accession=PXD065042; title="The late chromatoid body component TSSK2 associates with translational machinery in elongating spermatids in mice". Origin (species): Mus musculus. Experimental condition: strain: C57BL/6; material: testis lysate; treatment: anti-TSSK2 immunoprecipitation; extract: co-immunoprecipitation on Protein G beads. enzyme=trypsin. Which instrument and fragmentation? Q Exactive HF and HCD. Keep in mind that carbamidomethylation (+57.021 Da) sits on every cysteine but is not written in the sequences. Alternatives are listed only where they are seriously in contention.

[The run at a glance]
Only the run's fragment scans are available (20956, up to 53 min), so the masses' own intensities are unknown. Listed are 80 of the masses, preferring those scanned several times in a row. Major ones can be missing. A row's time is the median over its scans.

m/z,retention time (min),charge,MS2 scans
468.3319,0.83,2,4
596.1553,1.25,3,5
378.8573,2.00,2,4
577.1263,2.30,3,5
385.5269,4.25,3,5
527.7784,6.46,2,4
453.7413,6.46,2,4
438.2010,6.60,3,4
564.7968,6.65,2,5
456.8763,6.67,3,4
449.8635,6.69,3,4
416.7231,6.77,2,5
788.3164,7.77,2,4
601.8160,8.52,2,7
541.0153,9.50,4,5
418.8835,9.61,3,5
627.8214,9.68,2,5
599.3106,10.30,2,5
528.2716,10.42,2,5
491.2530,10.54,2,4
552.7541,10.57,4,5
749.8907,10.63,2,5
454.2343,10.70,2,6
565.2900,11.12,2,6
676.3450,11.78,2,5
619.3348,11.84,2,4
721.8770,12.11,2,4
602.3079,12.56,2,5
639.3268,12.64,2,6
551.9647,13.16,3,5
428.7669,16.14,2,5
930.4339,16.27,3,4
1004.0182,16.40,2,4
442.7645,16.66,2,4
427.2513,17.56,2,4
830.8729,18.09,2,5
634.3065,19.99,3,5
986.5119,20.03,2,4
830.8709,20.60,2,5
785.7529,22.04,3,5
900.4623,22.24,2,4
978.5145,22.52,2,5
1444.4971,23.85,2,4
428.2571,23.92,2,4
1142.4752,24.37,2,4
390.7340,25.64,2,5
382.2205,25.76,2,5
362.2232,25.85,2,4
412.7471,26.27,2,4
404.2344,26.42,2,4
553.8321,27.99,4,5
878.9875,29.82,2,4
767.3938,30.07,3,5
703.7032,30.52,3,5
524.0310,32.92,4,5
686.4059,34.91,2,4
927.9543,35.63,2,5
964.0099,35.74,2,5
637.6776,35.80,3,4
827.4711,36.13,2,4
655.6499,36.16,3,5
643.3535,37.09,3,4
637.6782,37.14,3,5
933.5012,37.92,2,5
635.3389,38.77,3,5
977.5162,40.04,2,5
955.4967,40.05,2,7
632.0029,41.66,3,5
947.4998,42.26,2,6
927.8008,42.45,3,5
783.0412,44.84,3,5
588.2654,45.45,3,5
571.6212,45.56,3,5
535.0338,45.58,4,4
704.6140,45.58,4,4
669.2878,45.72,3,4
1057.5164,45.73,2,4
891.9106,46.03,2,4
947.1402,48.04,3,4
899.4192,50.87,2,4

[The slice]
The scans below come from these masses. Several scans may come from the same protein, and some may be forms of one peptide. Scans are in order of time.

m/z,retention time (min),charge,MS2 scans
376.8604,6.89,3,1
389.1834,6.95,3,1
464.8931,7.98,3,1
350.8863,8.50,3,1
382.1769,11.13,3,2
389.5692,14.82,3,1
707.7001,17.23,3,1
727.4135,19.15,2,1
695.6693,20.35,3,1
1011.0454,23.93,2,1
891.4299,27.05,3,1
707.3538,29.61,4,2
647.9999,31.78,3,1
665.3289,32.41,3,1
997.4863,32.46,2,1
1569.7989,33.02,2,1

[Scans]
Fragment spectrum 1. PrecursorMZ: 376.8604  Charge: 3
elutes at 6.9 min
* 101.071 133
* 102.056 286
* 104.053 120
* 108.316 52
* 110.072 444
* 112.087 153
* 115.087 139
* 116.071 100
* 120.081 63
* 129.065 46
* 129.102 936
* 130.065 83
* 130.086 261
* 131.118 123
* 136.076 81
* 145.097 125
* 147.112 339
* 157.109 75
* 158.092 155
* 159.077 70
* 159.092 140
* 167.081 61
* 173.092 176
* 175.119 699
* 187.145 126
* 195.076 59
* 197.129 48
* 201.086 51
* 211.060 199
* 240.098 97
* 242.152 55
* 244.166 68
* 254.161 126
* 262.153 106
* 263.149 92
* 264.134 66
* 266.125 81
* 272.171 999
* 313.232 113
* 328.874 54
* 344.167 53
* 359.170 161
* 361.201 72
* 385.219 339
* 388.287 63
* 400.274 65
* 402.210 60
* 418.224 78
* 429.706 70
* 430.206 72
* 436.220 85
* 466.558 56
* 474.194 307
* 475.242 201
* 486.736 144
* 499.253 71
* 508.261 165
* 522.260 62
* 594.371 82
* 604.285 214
Marked peaks: 175.119 = y1 +R, 361.201 = y2 +W, 418.224 = y3 +G, 475.242 = y4 +G, 604.285 = y5 +E, 486.736 = y8^2 +PRD, 254.161 = b2 +RP, 263.149 = b4^2 +RD, 157.109 = y1-H2O, 158.092 = y1-NH3, 344.167 = y2-NH3, 508.261 = b4-NH3, 102.056 = E immonium, 112.087 = R-NH3 immonium, 159.092 = W immonium
Plausible peptides:
#1 RPRDEGGWR (0.99)
Source protein: Eukaryotic translation initiation factor 3 subunit A (Eif3a, P23116)

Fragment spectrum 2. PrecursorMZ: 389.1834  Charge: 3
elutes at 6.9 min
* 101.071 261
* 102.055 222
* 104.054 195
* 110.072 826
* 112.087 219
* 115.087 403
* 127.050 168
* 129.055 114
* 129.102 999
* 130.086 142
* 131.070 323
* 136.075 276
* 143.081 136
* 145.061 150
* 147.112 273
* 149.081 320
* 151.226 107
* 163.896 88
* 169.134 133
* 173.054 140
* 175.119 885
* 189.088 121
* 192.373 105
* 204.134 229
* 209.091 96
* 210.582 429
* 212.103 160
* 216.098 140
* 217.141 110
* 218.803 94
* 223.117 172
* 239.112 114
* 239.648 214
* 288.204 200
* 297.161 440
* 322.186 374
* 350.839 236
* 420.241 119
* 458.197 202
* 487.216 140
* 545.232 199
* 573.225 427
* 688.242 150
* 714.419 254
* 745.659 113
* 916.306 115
Marked peaks: 175.119 = y1 +R, 322.186 = y2 +F, 239.648 = y3^2 +R, 297.161 = y4^2 +D, 350.839 = y8^3, 173.054 = b2 +DG, 573.225 = b5 +DRE, 688.242 = b6 +D, 145.061 = a2, 545.232 = a5, 458.197 = GDRE internal, 102.055 = E immonium, 112.087 = R-NH3 immonium
Plausible peptides:
#1 DGDREDRFR (0.98)
Source protein: Eukaryotic translation initiation factor 3 subunit A (Eif3a, P23116)

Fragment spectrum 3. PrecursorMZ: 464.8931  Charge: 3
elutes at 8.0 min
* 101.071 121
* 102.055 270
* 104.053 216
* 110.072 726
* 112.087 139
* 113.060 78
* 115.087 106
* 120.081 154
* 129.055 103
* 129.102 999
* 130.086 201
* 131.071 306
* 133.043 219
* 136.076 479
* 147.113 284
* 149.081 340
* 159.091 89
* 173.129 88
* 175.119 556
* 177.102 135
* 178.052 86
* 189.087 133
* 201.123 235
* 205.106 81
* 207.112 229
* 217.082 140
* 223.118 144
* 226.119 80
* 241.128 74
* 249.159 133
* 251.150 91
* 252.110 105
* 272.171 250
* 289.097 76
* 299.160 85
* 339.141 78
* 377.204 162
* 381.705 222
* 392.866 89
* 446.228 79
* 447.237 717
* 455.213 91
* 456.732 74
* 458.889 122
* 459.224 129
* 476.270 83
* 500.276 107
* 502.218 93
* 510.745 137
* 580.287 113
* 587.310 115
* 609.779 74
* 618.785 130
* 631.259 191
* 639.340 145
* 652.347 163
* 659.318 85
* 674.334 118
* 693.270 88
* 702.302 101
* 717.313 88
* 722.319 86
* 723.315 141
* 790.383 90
Marked peaks: 175.119 = y1 +R, 381.705 = y6^2, 446.228 = y7^2 +E, 510.745 = y8^2 +E, 392.866 = y9^3 +R, 217.082 = b2 +SE, 502.218 = b4 +RE, 631.259 = b5 +E, 702.302 = b6 +A, 609.779 = b10^2, 500.276 = y3-NH3, 587.310 = y4-NH3, 674.334 = y5-NH3, 580.287 = y9-NH3^2, 189.087 = a2, 458.889 = precursor-H2O^3, 459.224 = precursor-NH3^3, 102.055 = E immonium, 112.087 = R-NH3 immonium, 159.091 = W immonium
Plausible peptides:
#1 SEREEASSWRR (0.99)
Source protein: Eukaryotic translation initiation factor 3 subunit A (Eif3a, P23116)

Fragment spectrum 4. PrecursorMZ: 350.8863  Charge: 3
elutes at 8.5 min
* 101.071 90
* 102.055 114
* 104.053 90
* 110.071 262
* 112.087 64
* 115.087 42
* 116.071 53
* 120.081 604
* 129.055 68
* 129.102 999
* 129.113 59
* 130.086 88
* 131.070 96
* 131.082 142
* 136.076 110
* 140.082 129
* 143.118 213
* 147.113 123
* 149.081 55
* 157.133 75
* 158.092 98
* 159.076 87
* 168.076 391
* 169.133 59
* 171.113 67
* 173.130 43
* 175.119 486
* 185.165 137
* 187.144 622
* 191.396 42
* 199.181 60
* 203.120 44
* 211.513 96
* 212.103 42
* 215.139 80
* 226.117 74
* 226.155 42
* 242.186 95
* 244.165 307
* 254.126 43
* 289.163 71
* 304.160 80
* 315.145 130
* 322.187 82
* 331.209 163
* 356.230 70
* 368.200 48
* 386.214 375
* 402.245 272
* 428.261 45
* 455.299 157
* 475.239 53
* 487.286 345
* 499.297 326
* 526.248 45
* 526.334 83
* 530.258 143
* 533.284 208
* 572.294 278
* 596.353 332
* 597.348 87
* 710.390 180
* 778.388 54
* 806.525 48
Marked peaks: 175.119 = y1 +R, 331.209 = y3 +GV, 402.245 = y4 +A, 499.297 = y5 +P, 596.353 = y6 +P, 710.390 = y7 +N, 455.299 = b4, 158.092 = y1-NH3, 185.165 = a2, 226.117 = PAG internal, 356.230 = LKN internal, 112.087 = R-NH3 immonium, 129.113 = R immonium
Plausible peptides:
#1 VLKNPPAGVR (0.99)
Source protein: 3'-5' RNA helicase YTHDC2 (Ythdc2, B2RR83)

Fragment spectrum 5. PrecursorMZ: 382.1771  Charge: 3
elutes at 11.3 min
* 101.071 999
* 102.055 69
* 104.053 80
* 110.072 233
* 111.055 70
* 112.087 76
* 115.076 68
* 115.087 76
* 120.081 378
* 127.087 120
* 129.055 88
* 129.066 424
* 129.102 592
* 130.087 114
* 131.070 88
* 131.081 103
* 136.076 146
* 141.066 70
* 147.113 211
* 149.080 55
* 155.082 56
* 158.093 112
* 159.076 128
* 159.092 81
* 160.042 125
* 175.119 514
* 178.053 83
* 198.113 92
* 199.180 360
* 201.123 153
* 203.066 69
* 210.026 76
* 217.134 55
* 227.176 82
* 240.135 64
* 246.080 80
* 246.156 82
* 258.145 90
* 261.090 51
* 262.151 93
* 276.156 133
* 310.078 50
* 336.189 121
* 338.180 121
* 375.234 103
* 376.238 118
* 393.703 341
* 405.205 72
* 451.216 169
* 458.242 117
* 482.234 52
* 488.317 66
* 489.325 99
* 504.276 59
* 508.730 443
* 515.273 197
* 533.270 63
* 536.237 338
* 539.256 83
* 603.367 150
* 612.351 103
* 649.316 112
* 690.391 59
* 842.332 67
Marked peaks: 175.119 = y1 +R, 515.273 = y4 +GPW, 336.189 = y5^2 +R, 393.703 = y6^2 +D, 451.216 = y7^2 +D, 508.730 = y8^2 +D, 129.066 = b2 +GA, 158.093 = y1-NH3, 111.055 = b2-H2O, 101.071 = a2, 112.087 = R-NH3 immonium, 159.092 = W immonium
Plausible peptides:
#1 GADDDRGPWR (0.99)
Source protein: Eukaryotic translation initiation factor 3 subunit A (Eif3a, P23116)

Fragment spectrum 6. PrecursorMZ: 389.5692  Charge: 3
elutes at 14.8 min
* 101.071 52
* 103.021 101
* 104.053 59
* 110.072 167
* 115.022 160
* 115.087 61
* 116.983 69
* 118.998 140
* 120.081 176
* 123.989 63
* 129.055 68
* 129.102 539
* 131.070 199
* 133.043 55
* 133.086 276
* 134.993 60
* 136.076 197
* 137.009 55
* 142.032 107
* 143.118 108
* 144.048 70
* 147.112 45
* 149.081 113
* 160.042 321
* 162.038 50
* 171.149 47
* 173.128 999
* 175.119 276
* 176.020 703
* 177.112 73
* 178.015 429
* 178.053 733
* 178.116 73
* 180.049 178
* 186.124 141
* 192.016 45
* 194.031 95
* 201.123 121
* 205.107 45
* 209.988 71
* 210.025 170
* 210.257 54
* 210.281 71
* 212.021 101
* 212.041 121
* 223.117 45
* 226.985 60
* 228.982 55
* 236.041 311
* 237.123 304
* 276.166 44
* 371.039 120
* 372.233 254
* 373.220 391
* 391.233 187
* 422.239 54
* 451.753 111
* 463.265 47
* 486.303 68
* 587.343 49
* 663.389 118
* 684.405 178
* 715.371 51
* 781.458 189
Marked peaks: 175.119 = y1 +R, 276.166 = y2 +T, 373.220 = y3 +P, 486.303 = y4 +L, 684.405 = y6 +PT, 781.458 = y7 +P, 391.233 = y7^2, 201.123 = b2 +SL, 663.389 = b7-H2O, 173.128 = a2
Plausible peptides:
#1 SLGKPPTLPTR (0.99)
Source protein: Probable RNA-binding protein 46 (Rbm46, P86049)

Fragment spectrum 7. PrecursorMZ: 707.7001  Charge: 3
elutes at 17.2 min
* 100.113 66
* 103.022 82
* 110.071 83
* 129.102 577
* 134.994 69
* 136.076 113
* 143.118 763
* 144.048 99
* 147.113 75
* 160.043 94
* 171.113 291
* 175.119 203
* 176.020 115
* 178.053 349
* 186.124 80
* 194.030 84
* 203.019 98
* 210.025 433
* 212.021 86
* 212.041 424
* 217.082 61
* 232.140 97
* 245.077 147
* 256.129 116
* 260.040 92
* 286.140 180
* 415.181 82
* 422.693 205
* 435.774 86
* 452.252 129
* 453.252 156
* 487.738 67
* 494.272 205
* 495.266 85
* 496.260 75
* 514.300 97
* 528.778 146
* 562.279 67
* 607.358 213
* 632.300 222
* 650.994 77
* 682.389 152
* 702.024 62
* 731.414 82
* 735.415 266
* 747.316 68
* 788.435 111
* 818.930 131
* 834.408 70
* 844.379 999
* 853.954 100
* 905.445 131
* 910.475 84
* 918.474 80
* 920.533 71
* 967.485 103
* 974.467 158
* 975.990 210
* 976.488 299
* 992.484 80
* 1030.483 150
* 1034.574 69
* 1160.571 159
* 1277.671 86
Marked peaks: 175.119 = y1 +R, 232.140 = y2 +G, 494.272 = y4 +YV, 607.358 = y5 +I, 735.415 = y6 +Q, 920.533 = y8 +GK, 1034.574 = y9 +N, 731.414 = y13^2, 788.435 = y14^2 +N, 853.954 = y15^2 +M, 918.474 = y16^2 +E, 975.990 = y17^2 +D, 650.994 = y17^3, 171.113 = b2 +AV, 286.140 = b3 +D, 415.181 = b4 +E, 452.252 = y8-NH3^2, 143.118 = a2, 702.024 = precursor-NH3^3, 136.076 = Y immonium, 976.488 = y17^2 13C
Plausible peptides:
#1 AVDEMNGKELNGKQIYVGR (0.99)
Source protein: Polyadenylate-binding protein 1 (Pabpc1, P29341)

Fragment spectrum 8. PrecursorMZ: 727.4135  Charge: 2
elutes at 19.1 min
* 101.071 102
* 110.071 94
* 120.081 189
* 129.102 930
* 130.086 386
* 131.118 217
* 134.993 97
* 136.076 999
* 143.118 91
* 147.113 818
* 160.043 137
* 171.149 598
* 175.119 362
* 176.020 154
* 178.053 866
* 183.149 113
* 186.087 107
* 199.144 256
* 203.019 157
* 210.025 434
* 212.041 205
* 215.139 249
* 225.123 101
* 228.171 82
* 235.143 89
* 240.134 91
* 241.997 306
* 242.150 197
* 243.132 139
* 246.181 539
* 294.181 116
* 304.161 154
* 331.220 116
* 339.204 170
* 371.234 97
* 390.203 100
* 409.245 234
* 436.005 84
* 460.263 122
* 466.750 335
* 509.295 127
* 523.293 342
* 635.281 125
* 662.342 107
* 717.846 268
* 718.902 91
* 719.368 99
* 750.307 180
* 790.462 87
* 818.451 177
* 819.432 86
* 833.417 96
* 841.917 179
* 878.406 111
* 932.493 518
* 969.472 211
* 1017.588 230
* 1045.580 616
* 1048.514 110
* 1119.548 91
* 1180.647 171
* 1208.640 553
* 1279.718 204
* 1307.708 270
Marked peaks: 147.113 = y1 +K, 246.181 = y2 +V, 409.245 = y3 +Y, 215.139 = b2 +IT, 818.451 = b7, 932.493 = b8 +N, 466.750 = b8^2, 1045.580 = b9 +L, 523.293 = b9^2, 1208.640 = b10 +Y, 1307.708 = b11 +V, 129.102 = y1-H2O, 130.086 = y1-NH3, 228.171 = y2-H2O, 1017.588 = a9, 1180.647 = a10, 1279.718 = a11, 718.902 = precursor-NH3^2, 101.071 = Q immonium, 136.076 = Y immonium
Plausible peptides:
#1 ITRYQGVNLYVK (0.95)
#2 SIRYQGINLYVK (0.05)
The fragments do not clearly separate these candidates.
Source protein: Polyadenylate-binding protein 1 (Pabpc1, P29341)

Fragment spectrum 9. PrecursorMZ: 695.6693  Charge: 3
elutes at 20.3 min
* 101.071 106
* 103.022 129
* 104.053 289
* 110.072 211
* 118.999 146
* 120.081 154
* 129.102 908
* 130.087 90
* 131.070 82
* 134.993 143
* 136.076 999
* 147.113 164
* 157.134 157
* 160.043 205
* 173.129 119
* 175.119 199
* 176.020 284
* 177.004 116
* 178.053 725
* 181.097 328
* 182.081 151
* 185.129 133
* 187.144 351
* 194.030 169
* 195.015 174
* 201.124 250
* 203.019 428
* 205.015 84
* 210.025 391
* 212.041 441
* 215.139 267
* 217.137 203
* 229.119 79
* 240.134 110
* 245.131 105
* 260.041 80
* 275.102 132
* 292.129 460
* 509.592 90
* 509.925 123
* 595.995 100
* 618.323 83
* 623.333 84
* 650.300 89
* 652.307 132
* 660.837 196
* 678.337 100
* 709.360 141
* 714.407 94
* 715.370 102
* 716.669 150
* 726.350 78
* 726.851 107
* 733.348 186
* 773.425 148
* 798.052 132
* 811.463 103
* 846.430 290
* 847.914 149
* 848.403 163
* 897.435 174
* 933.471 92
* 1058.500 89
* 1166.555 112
Marked peaks: 147.113 = y1 +K, 1166.555 = y10, 652.307 = y11^2 +H, 897.435 = y15^2, 292.129 = b2 +YQ, 129.102 = y1-H2O, 130.087 = y1-NH3, 275.102 = b2-NH3, 101.071 = Q immonium, 104.053 = M immonium, 110.072 = H immonium, 120.081 = F immonium, 136.076 = Y immonium
Plausible peptides:
#1 YQVFMLHSNMQTSDQKK (0.90)
Source protein: 3'-5' RNA helicase YTHDC2 (Ythdc2, B2RR83)

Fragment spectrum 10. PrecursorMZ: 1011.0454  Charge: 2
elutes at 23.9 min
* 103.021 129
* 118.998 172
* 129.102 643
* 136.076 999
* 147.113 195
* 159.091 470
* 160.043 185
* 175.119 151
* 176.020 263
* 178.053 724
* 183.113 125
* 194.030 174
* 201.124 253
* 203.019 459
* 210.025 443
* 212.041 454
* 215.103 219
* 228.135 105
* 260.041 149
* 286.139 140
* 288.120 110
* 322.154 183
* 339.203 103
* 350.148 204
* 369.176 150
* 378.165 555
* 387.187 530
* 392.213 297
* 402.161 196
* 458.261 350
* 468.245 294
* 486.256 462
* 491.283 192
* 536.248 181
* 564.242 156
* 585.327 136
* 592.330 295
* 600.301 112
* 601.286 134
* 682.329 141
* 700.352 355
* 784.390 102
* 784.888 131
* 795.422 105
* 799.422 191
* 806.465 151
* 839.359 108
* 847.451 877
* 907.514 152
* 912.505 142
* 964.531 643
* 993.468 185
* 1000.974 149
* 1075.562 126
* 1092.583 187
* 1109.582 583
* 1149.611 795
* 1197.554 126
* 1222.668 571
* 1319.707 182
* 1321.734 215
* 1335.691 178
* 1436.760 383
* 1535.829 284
Marked peaks: 147.113 = y1 +K, 491.283 = y4 +DKT, 592.330 = y5 +T, 847.451 = y8 +PSA, 1109.582 = y10 +VY, 1222.668 = y11 +I, 1321.734 = y12 +V, 1436.760 = y13 +D, 1535.829 = y14 +V, 201.124 = b2 +VT, 387.187 = b4 +EG, 486.256 = b5 +V, 585.327 = b6 +V, 700.352 = b7 +D, 799.422 = b8 +V, 912.505 = b9 +I, 129.102 = y1-H2O, 183.113 = b2-H2O, 369.176 = b4-H2O, 468.245 = b5-H2O, 458.261 = a5, 215.103 = VD internal, 286.139 = EGV internal, 288.120 = TEG internal, 600.301 = PSATDK internal, 136.076 = Y immonium
Plausible peptides:
#1 VTEGVVDVIVYPSATDKTK (0.98)
Source protein: Probable RNA-binding protein 46 (Rbm46, P86049)

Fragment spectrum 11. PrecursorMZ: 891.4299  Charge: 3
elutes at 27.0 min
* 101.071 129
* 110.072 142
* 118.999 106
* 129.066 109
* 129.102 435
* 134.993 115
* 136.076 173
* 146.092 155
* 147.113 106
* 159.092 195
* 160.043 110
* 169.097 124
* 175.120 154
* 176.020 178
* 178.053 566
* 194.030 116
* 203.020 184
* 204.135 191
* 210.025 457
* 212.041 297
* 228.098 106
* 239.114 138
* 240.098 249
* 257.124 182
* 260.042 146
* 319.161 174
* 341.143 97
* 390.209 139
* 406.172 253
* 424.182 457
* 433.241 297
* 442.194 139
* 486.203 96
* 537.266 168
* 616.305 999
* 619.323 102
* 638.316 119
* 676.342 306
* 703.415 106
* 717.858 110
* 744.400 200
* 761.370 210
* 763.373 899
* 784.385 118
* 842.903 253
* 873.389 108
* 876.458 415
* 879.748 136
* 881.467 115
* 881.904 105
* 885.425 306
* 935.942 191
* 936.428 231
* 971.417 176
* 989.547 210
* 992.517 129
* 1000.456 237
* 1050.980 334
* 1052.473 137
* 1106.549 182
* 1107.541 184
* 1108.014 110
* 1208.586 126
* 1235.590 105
Marked peaks: 175.120 = y1 +R, 390.209 = y3 +SQ, 616.305 = y5 +PE, 744.400 = y6 +K, 992.517 = y8 +TF, 1106.549 = y9 +N, 1235.590 = y10 +E, 717.858 = y12^2 +AQ, 761.370 = y13^2 +S, 842.903 = y14^2 +Y, 935.942 = y15^2 +W, 1000.456 = y16^2 +E, 1050.980 = y17^2 +T, 1107.541 = y18^2 +L, 1208.586 = y20^2 +TT, 257.124 = b2 +QQ, 239.114 = b2-H2O, 240.098 = b2-NH3, 341.143 = b3-NH3, 442.194 = b4-NH3, 784.385 = b7-H2O, 101.071 = a1, 885.425 = precursor-H2O^3, 136.076 = Y immonium, 159.092 = W immonium
Plausible peptides:
#1 QQTTLTEWYSAQENTFKPESQR (0.99)
Source protein: 3'-5' RNA helicase YTHDC2 (Ythdc2, B2RR83)

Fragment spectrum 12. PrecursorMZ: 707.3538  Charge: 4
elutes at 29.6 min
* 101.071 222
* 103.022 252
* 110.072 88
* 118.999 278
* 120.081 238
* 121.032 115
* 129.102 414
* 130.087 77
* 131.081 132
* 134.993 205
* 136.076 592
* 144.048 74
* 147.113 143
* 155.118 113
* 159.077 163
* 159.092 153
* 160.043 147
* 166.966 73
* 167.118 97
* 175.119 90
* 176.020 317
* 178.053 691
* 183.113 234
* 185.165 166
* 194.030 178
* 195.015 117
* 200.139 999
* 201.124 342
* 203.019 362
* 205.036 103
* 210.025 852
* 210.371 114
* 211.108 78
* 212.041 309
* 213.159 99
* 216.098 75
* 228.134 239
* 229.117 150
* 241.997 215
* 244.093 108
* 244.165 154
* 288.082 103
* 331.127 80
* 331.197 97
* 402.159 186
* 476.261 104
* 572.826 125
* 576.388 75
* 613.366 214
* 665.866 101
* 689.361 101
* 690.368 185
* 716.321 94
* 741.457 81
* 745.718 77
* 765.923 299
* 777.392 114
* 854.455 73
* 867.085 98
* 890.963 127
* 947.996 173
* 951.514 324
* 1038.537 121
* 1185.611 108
Marked peaks: 147.113 = y1 +K, 854.455 = y8, 951.514 = y9 +P, 476.261 = y9^2, 1038.537 = y10 +S, 1185.611 = y11 +F, 867.085 = y23^3, 228.134 = b2 +NL, 129.102 = y1-H2O, 130.087 = y1-NH3, 159.092 = y3-H2O^2, 690.368 = y7-NH3, 777.392 = y14-NH3^2, 211.108 = b2-NH3, 200.139 = a2, 288.082 = DDG internal, 101.071 = Q immonium, 120.081 = F immonium
Plausible peptides:
#1 NLDDGIDDERLQKEFSPFGTITSTK (0.90)
Source protein: a variant or close relative of Polyadenylate-binding protein 1 (Pabpc1, P29341)

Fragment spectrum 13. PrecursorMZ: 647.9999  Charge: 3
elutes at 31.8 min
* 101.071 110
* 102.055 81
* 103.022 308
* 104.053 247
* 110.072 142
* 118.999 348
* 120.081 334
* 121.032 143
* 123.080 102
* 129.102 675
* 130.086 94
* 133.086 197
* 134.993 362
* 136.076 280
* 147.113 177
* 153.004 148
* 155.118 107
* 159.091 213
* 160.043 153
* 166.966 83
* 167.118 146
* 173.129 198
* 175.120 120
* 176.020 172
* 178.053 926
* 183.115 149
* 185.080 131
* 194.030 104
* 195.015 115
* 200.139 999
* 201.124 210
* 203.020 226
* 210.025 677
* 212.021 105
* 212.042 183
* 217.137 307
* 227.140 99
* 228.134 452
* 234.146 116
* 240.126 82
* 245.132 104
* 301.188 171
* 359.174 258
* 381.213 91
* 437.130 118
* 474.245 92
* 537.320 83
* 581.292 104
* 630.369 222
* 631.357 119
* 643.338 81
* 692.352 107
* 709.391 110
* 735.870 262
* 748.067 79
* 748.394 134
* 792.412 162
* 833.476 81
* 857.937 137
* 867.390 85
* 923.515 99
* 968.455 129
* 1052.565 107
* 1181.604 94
Marked peaks: 147.113 = y1 +K, 234.146 = y2 +S, 381.213 = y3 +F, 581.292 = y5 +AE, 709.391 = y6 +K, 923.515 = y8 +TI, 1052.565 = y9 +E, 1181.604 = y10 +E, 692.352 = y12^2 +TT, 735.870 = y13^2 +S, 792.412 = y14^2 +I, 857.937 = y15^2 +M, 228.134 = b2 +NL, 359.174 = b3 +M, 129.102 = y1-H2O, 130.086 = y1-NH3, 200.139 = a2, 102.055 = E immonium, 104.053 = M immonium, 120.081 = F immonium
Plausible peptides:
#1 NLMISTTEETIKAEFSK (0.99)
Source protein: Probable RNA-binding protein 46 (Rbm46, P86049)

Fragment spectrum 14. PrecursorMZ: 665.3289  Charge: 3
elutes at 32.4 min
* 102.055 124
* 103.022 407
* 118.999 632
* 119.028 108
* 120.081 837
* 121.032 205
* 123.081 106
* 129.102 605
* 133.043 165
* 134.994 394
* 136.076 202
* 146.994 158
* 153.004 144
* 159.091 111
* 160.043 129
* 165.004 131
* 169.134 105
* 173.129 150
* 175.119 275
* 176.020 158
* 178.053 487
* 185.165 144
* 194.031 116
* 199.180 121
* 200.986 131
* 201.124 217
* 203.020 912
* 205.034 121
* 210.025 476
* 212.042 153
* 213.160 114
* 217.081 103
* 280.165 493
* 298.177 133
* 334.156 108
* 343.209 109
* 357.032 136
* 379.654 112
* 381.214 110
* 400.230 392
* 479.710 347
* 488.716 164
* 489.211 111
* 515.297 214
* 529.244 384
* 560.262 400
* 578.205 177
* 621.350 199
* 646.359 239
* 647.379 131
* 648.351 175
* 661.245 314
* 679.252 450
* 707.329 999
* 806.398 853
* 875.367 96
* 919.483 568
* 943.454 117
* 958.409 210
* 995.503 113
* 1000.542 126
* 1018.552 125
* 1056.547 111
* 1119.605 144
Marked peaks: 175.119 = y1 +R, 343.209 = y3 +PA, 400.230 = y4 +G, 560.262 = y5 +C, 707.329 = y6 +F, 806.398 = y7 +V, 919.483 = y8 +L, 1018.552 = y9 +V, 1119.605 = y10 +T, 578.205 = b5, 679.252 = b6 +T, 661.245 = b6-H2O, 958.409 = b9-H2O, 133.043 = a1, 280.165 = VTP-H2O internal, 298.177 = VTP internal, 120.081 = F immonium
Plausible peptides:
#1 CCSAVTPVTVLVFCGPAR (0.99)
Source protein: 3'-5' RNA helicase YTHDC2 (Ythdc2, B2RR83)

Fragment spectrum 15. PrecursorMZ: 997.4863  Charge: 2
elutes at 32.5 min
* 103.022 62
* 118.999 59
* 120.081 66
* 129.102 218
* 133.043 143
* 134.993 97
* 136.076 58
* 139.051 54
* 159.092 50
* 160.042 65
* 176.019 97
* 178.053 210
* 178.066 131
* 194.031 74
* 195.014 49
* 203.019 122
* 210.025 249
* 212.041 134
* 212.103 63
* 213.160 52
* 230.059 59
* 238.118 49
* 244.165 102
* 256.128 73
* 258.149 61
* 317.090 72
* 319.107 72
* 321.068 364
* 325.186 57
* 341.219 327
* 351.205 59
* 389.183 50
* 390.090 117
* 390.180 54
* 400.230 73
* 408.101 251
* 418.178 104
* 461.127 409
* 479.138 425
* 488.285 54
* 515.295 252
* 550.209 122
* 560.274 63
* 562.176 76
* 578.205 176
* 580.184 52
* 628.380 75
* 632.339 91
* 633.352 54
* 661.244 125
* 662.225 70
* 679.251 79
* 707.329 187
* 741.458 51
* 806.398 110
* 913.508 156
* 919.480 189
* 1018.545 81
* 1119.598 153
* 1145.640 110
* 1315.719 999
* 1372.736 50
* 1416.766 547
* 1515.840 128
The same neutral mass as scan 14, at another charge and at about the same time. The peaks in common include that scan's b5, b6, y4, y6, y7, y8, y9 and y10.
Marked peaks: 400.230 = y4, 707.329 = y6 +FC, 806.398 = y7 +V, 919.480 = y8 +L, 1018.545 = y9 +V, 1119.598 = y10 +T, 1315.719 = y12 +PV, 1416.766 = y13 +T, 1515.840 = y14 +V, 321.068 = b2 +CC, 408.101 = b3 +S, 479.138 = b4 +A, 578.205 = b5 +V, 679.251 = b6 +T, 390.090 = b3-H2O, 461.127 = b4-H2O, 661.244 = b6-H2O, 133.043 = a1, 550.209 = a5, 213.160 = VL internal, 319.107 = CSA internal, 418.178 = CSAV internal, 120.081 = F immonium
Plausible peptides:
#1 CCSAVTPVTVLVFCGPAR (0.99)
Source protein: 3'-5' RNA helicase YTHDC2 (Ythdc2, B2RR83)

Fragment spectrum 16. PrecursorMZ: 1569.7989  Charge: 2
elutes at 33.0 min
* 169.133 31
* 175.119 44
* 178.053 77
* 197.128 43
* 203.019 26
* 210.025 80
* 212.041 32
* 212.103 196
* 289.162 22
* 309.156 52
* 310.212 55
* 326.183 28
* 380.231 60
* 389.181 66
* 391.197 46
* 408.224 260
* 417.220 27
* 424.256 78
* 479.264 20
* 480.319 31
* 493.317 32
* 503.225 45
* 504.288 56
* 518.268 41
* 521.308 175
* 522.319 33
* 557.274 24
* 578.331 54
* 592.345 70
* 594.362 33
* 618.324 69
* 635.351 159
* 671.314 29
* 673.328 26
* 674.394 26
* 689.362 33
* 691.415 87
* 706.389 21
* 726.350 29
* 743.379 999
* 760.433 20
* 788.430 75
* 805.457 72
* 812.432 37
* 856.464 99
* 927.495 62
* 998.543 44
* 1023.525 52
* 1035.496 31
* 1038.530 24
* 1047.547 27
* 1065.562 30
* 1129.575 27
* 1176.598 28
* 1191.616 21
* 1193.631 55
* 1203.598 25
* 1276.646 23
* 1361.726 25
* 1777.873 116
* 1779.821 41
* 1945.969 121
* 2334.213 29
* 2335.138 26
Marked peaks: 175.119 = y1 +R, 289.162 = y2 +N, 417.220 = y3 +Q, 518.268 = y4 +T, 743.379 = y6 +PQ, 856.464 = y7 +I, 927.495 = y8 +A, 998.543 = y9 +A, 1129.575 = y10 +M, 1276.646 = y11 +F, 1777.873 = y16, 1945.969 = y18 +PA, 479.264 = b5, 578.331 = b6 +V, 691.415 = b7 +I, 805.457 = b8 +N, 1065.562 = b10 +PY, 1193.631 = b11 +Q, 1361.726 = b13 +PA, 726.350 = y6-NH3, 674.394 = b7-NH3, 788.430 = b8-NH3, 1047.547 = b10-H2O, 1176.598 = b11-NH3, 169.133 = VP-CO internal, 197.128 = VP internal, 212.103 = PN internal, 309.156 = PNP internal, 310.212 = PVI internal, 389.181 = PYQ internal, 408.224 = VPNP internal, 424.256 = NPVI internal, 503.225 = NPYQ internal, 521.308 = PNPVI internal, 557.274 = PYQPA internal, 635.351 = PNPVIN internal
Plausible peptides:
#1 AVPNPVINPYQPAPPSGYFMAAIPQTQNR (0.99)
Source protein: Polyadenylate-binding protein 1 (Pabpc1, P29341)

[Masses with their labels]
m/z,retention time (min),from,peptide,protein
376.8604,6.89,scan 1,RPRDEGGWR,Eif3a
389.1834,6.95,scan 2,DGDREDRFR,Eif3a
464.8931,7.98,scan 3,SEREEASSWRR,Eif3a
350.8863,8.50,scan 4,VLKNPPAGVR,Ythdc2
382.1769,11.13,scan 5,GADDDRGPWR,Eif3a
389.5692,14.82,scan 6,SLGKPPTLPTR,Rbm46
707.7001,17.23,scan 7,AVDEMNGKELNGKQIYVGR,Pabpc1
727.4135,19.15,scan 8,ITRYQGVNLYVK,Pabpc1
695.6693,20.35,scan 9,YQVFMLHSNMQTSDQKK,Ythdc2
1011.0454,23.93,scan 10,VTEGVVDVIVYPSATDKTK,Rbm46
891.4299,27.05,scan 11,QQTTLTEWYSAQENTFKPESQR,Ythdc2
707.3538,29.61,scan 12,NLDDGIDDERLQKEFSPFGTITSTK,a variant or close relative of Pabpc1
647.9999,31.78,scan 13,NLMISTTEETIKAEFSK,Rbm46
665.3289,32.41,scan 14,CCSAVTPVTVLVFCGPAR,Ythdc2
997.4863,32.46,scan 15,CCSAVTPVTVLVFCGPAR,Ythdc2
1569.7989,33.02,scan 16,AVPNPVINPYQPAPPSGYFMAAIPQTQNR,Pabpc1

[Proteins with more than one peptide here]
- Scans 1, 2, 3 and 5: 4 peptides of Eukaryotic translation initiation factor 3 subunit A (Eif3a, P23116). These scans cover residues 1102-1111, 1193-1210 and 1266-1276 of its 1344 residues.
- Scans 4, 9, 11, 14 and 15: 4 peptides of 3'-5' RNA helicase YTHDC2 (Ythdc2, B2RR83). These scans cover residues 422-443, 671-697 and 1066-1083 of its 1445 residues.
- Scans 6, 10 and 13: 3 peptides of Probable RNA-binding protein 46 (Rbm46, P86049). These scans cover residues 164-182, 242-258 and 343-353 of its 533 residues.
- Scans 7, 8, 12 and 16: 4 peptides of Polyadenylate-binding protein 1 (Pabpc1, P29341) or of its close relatives.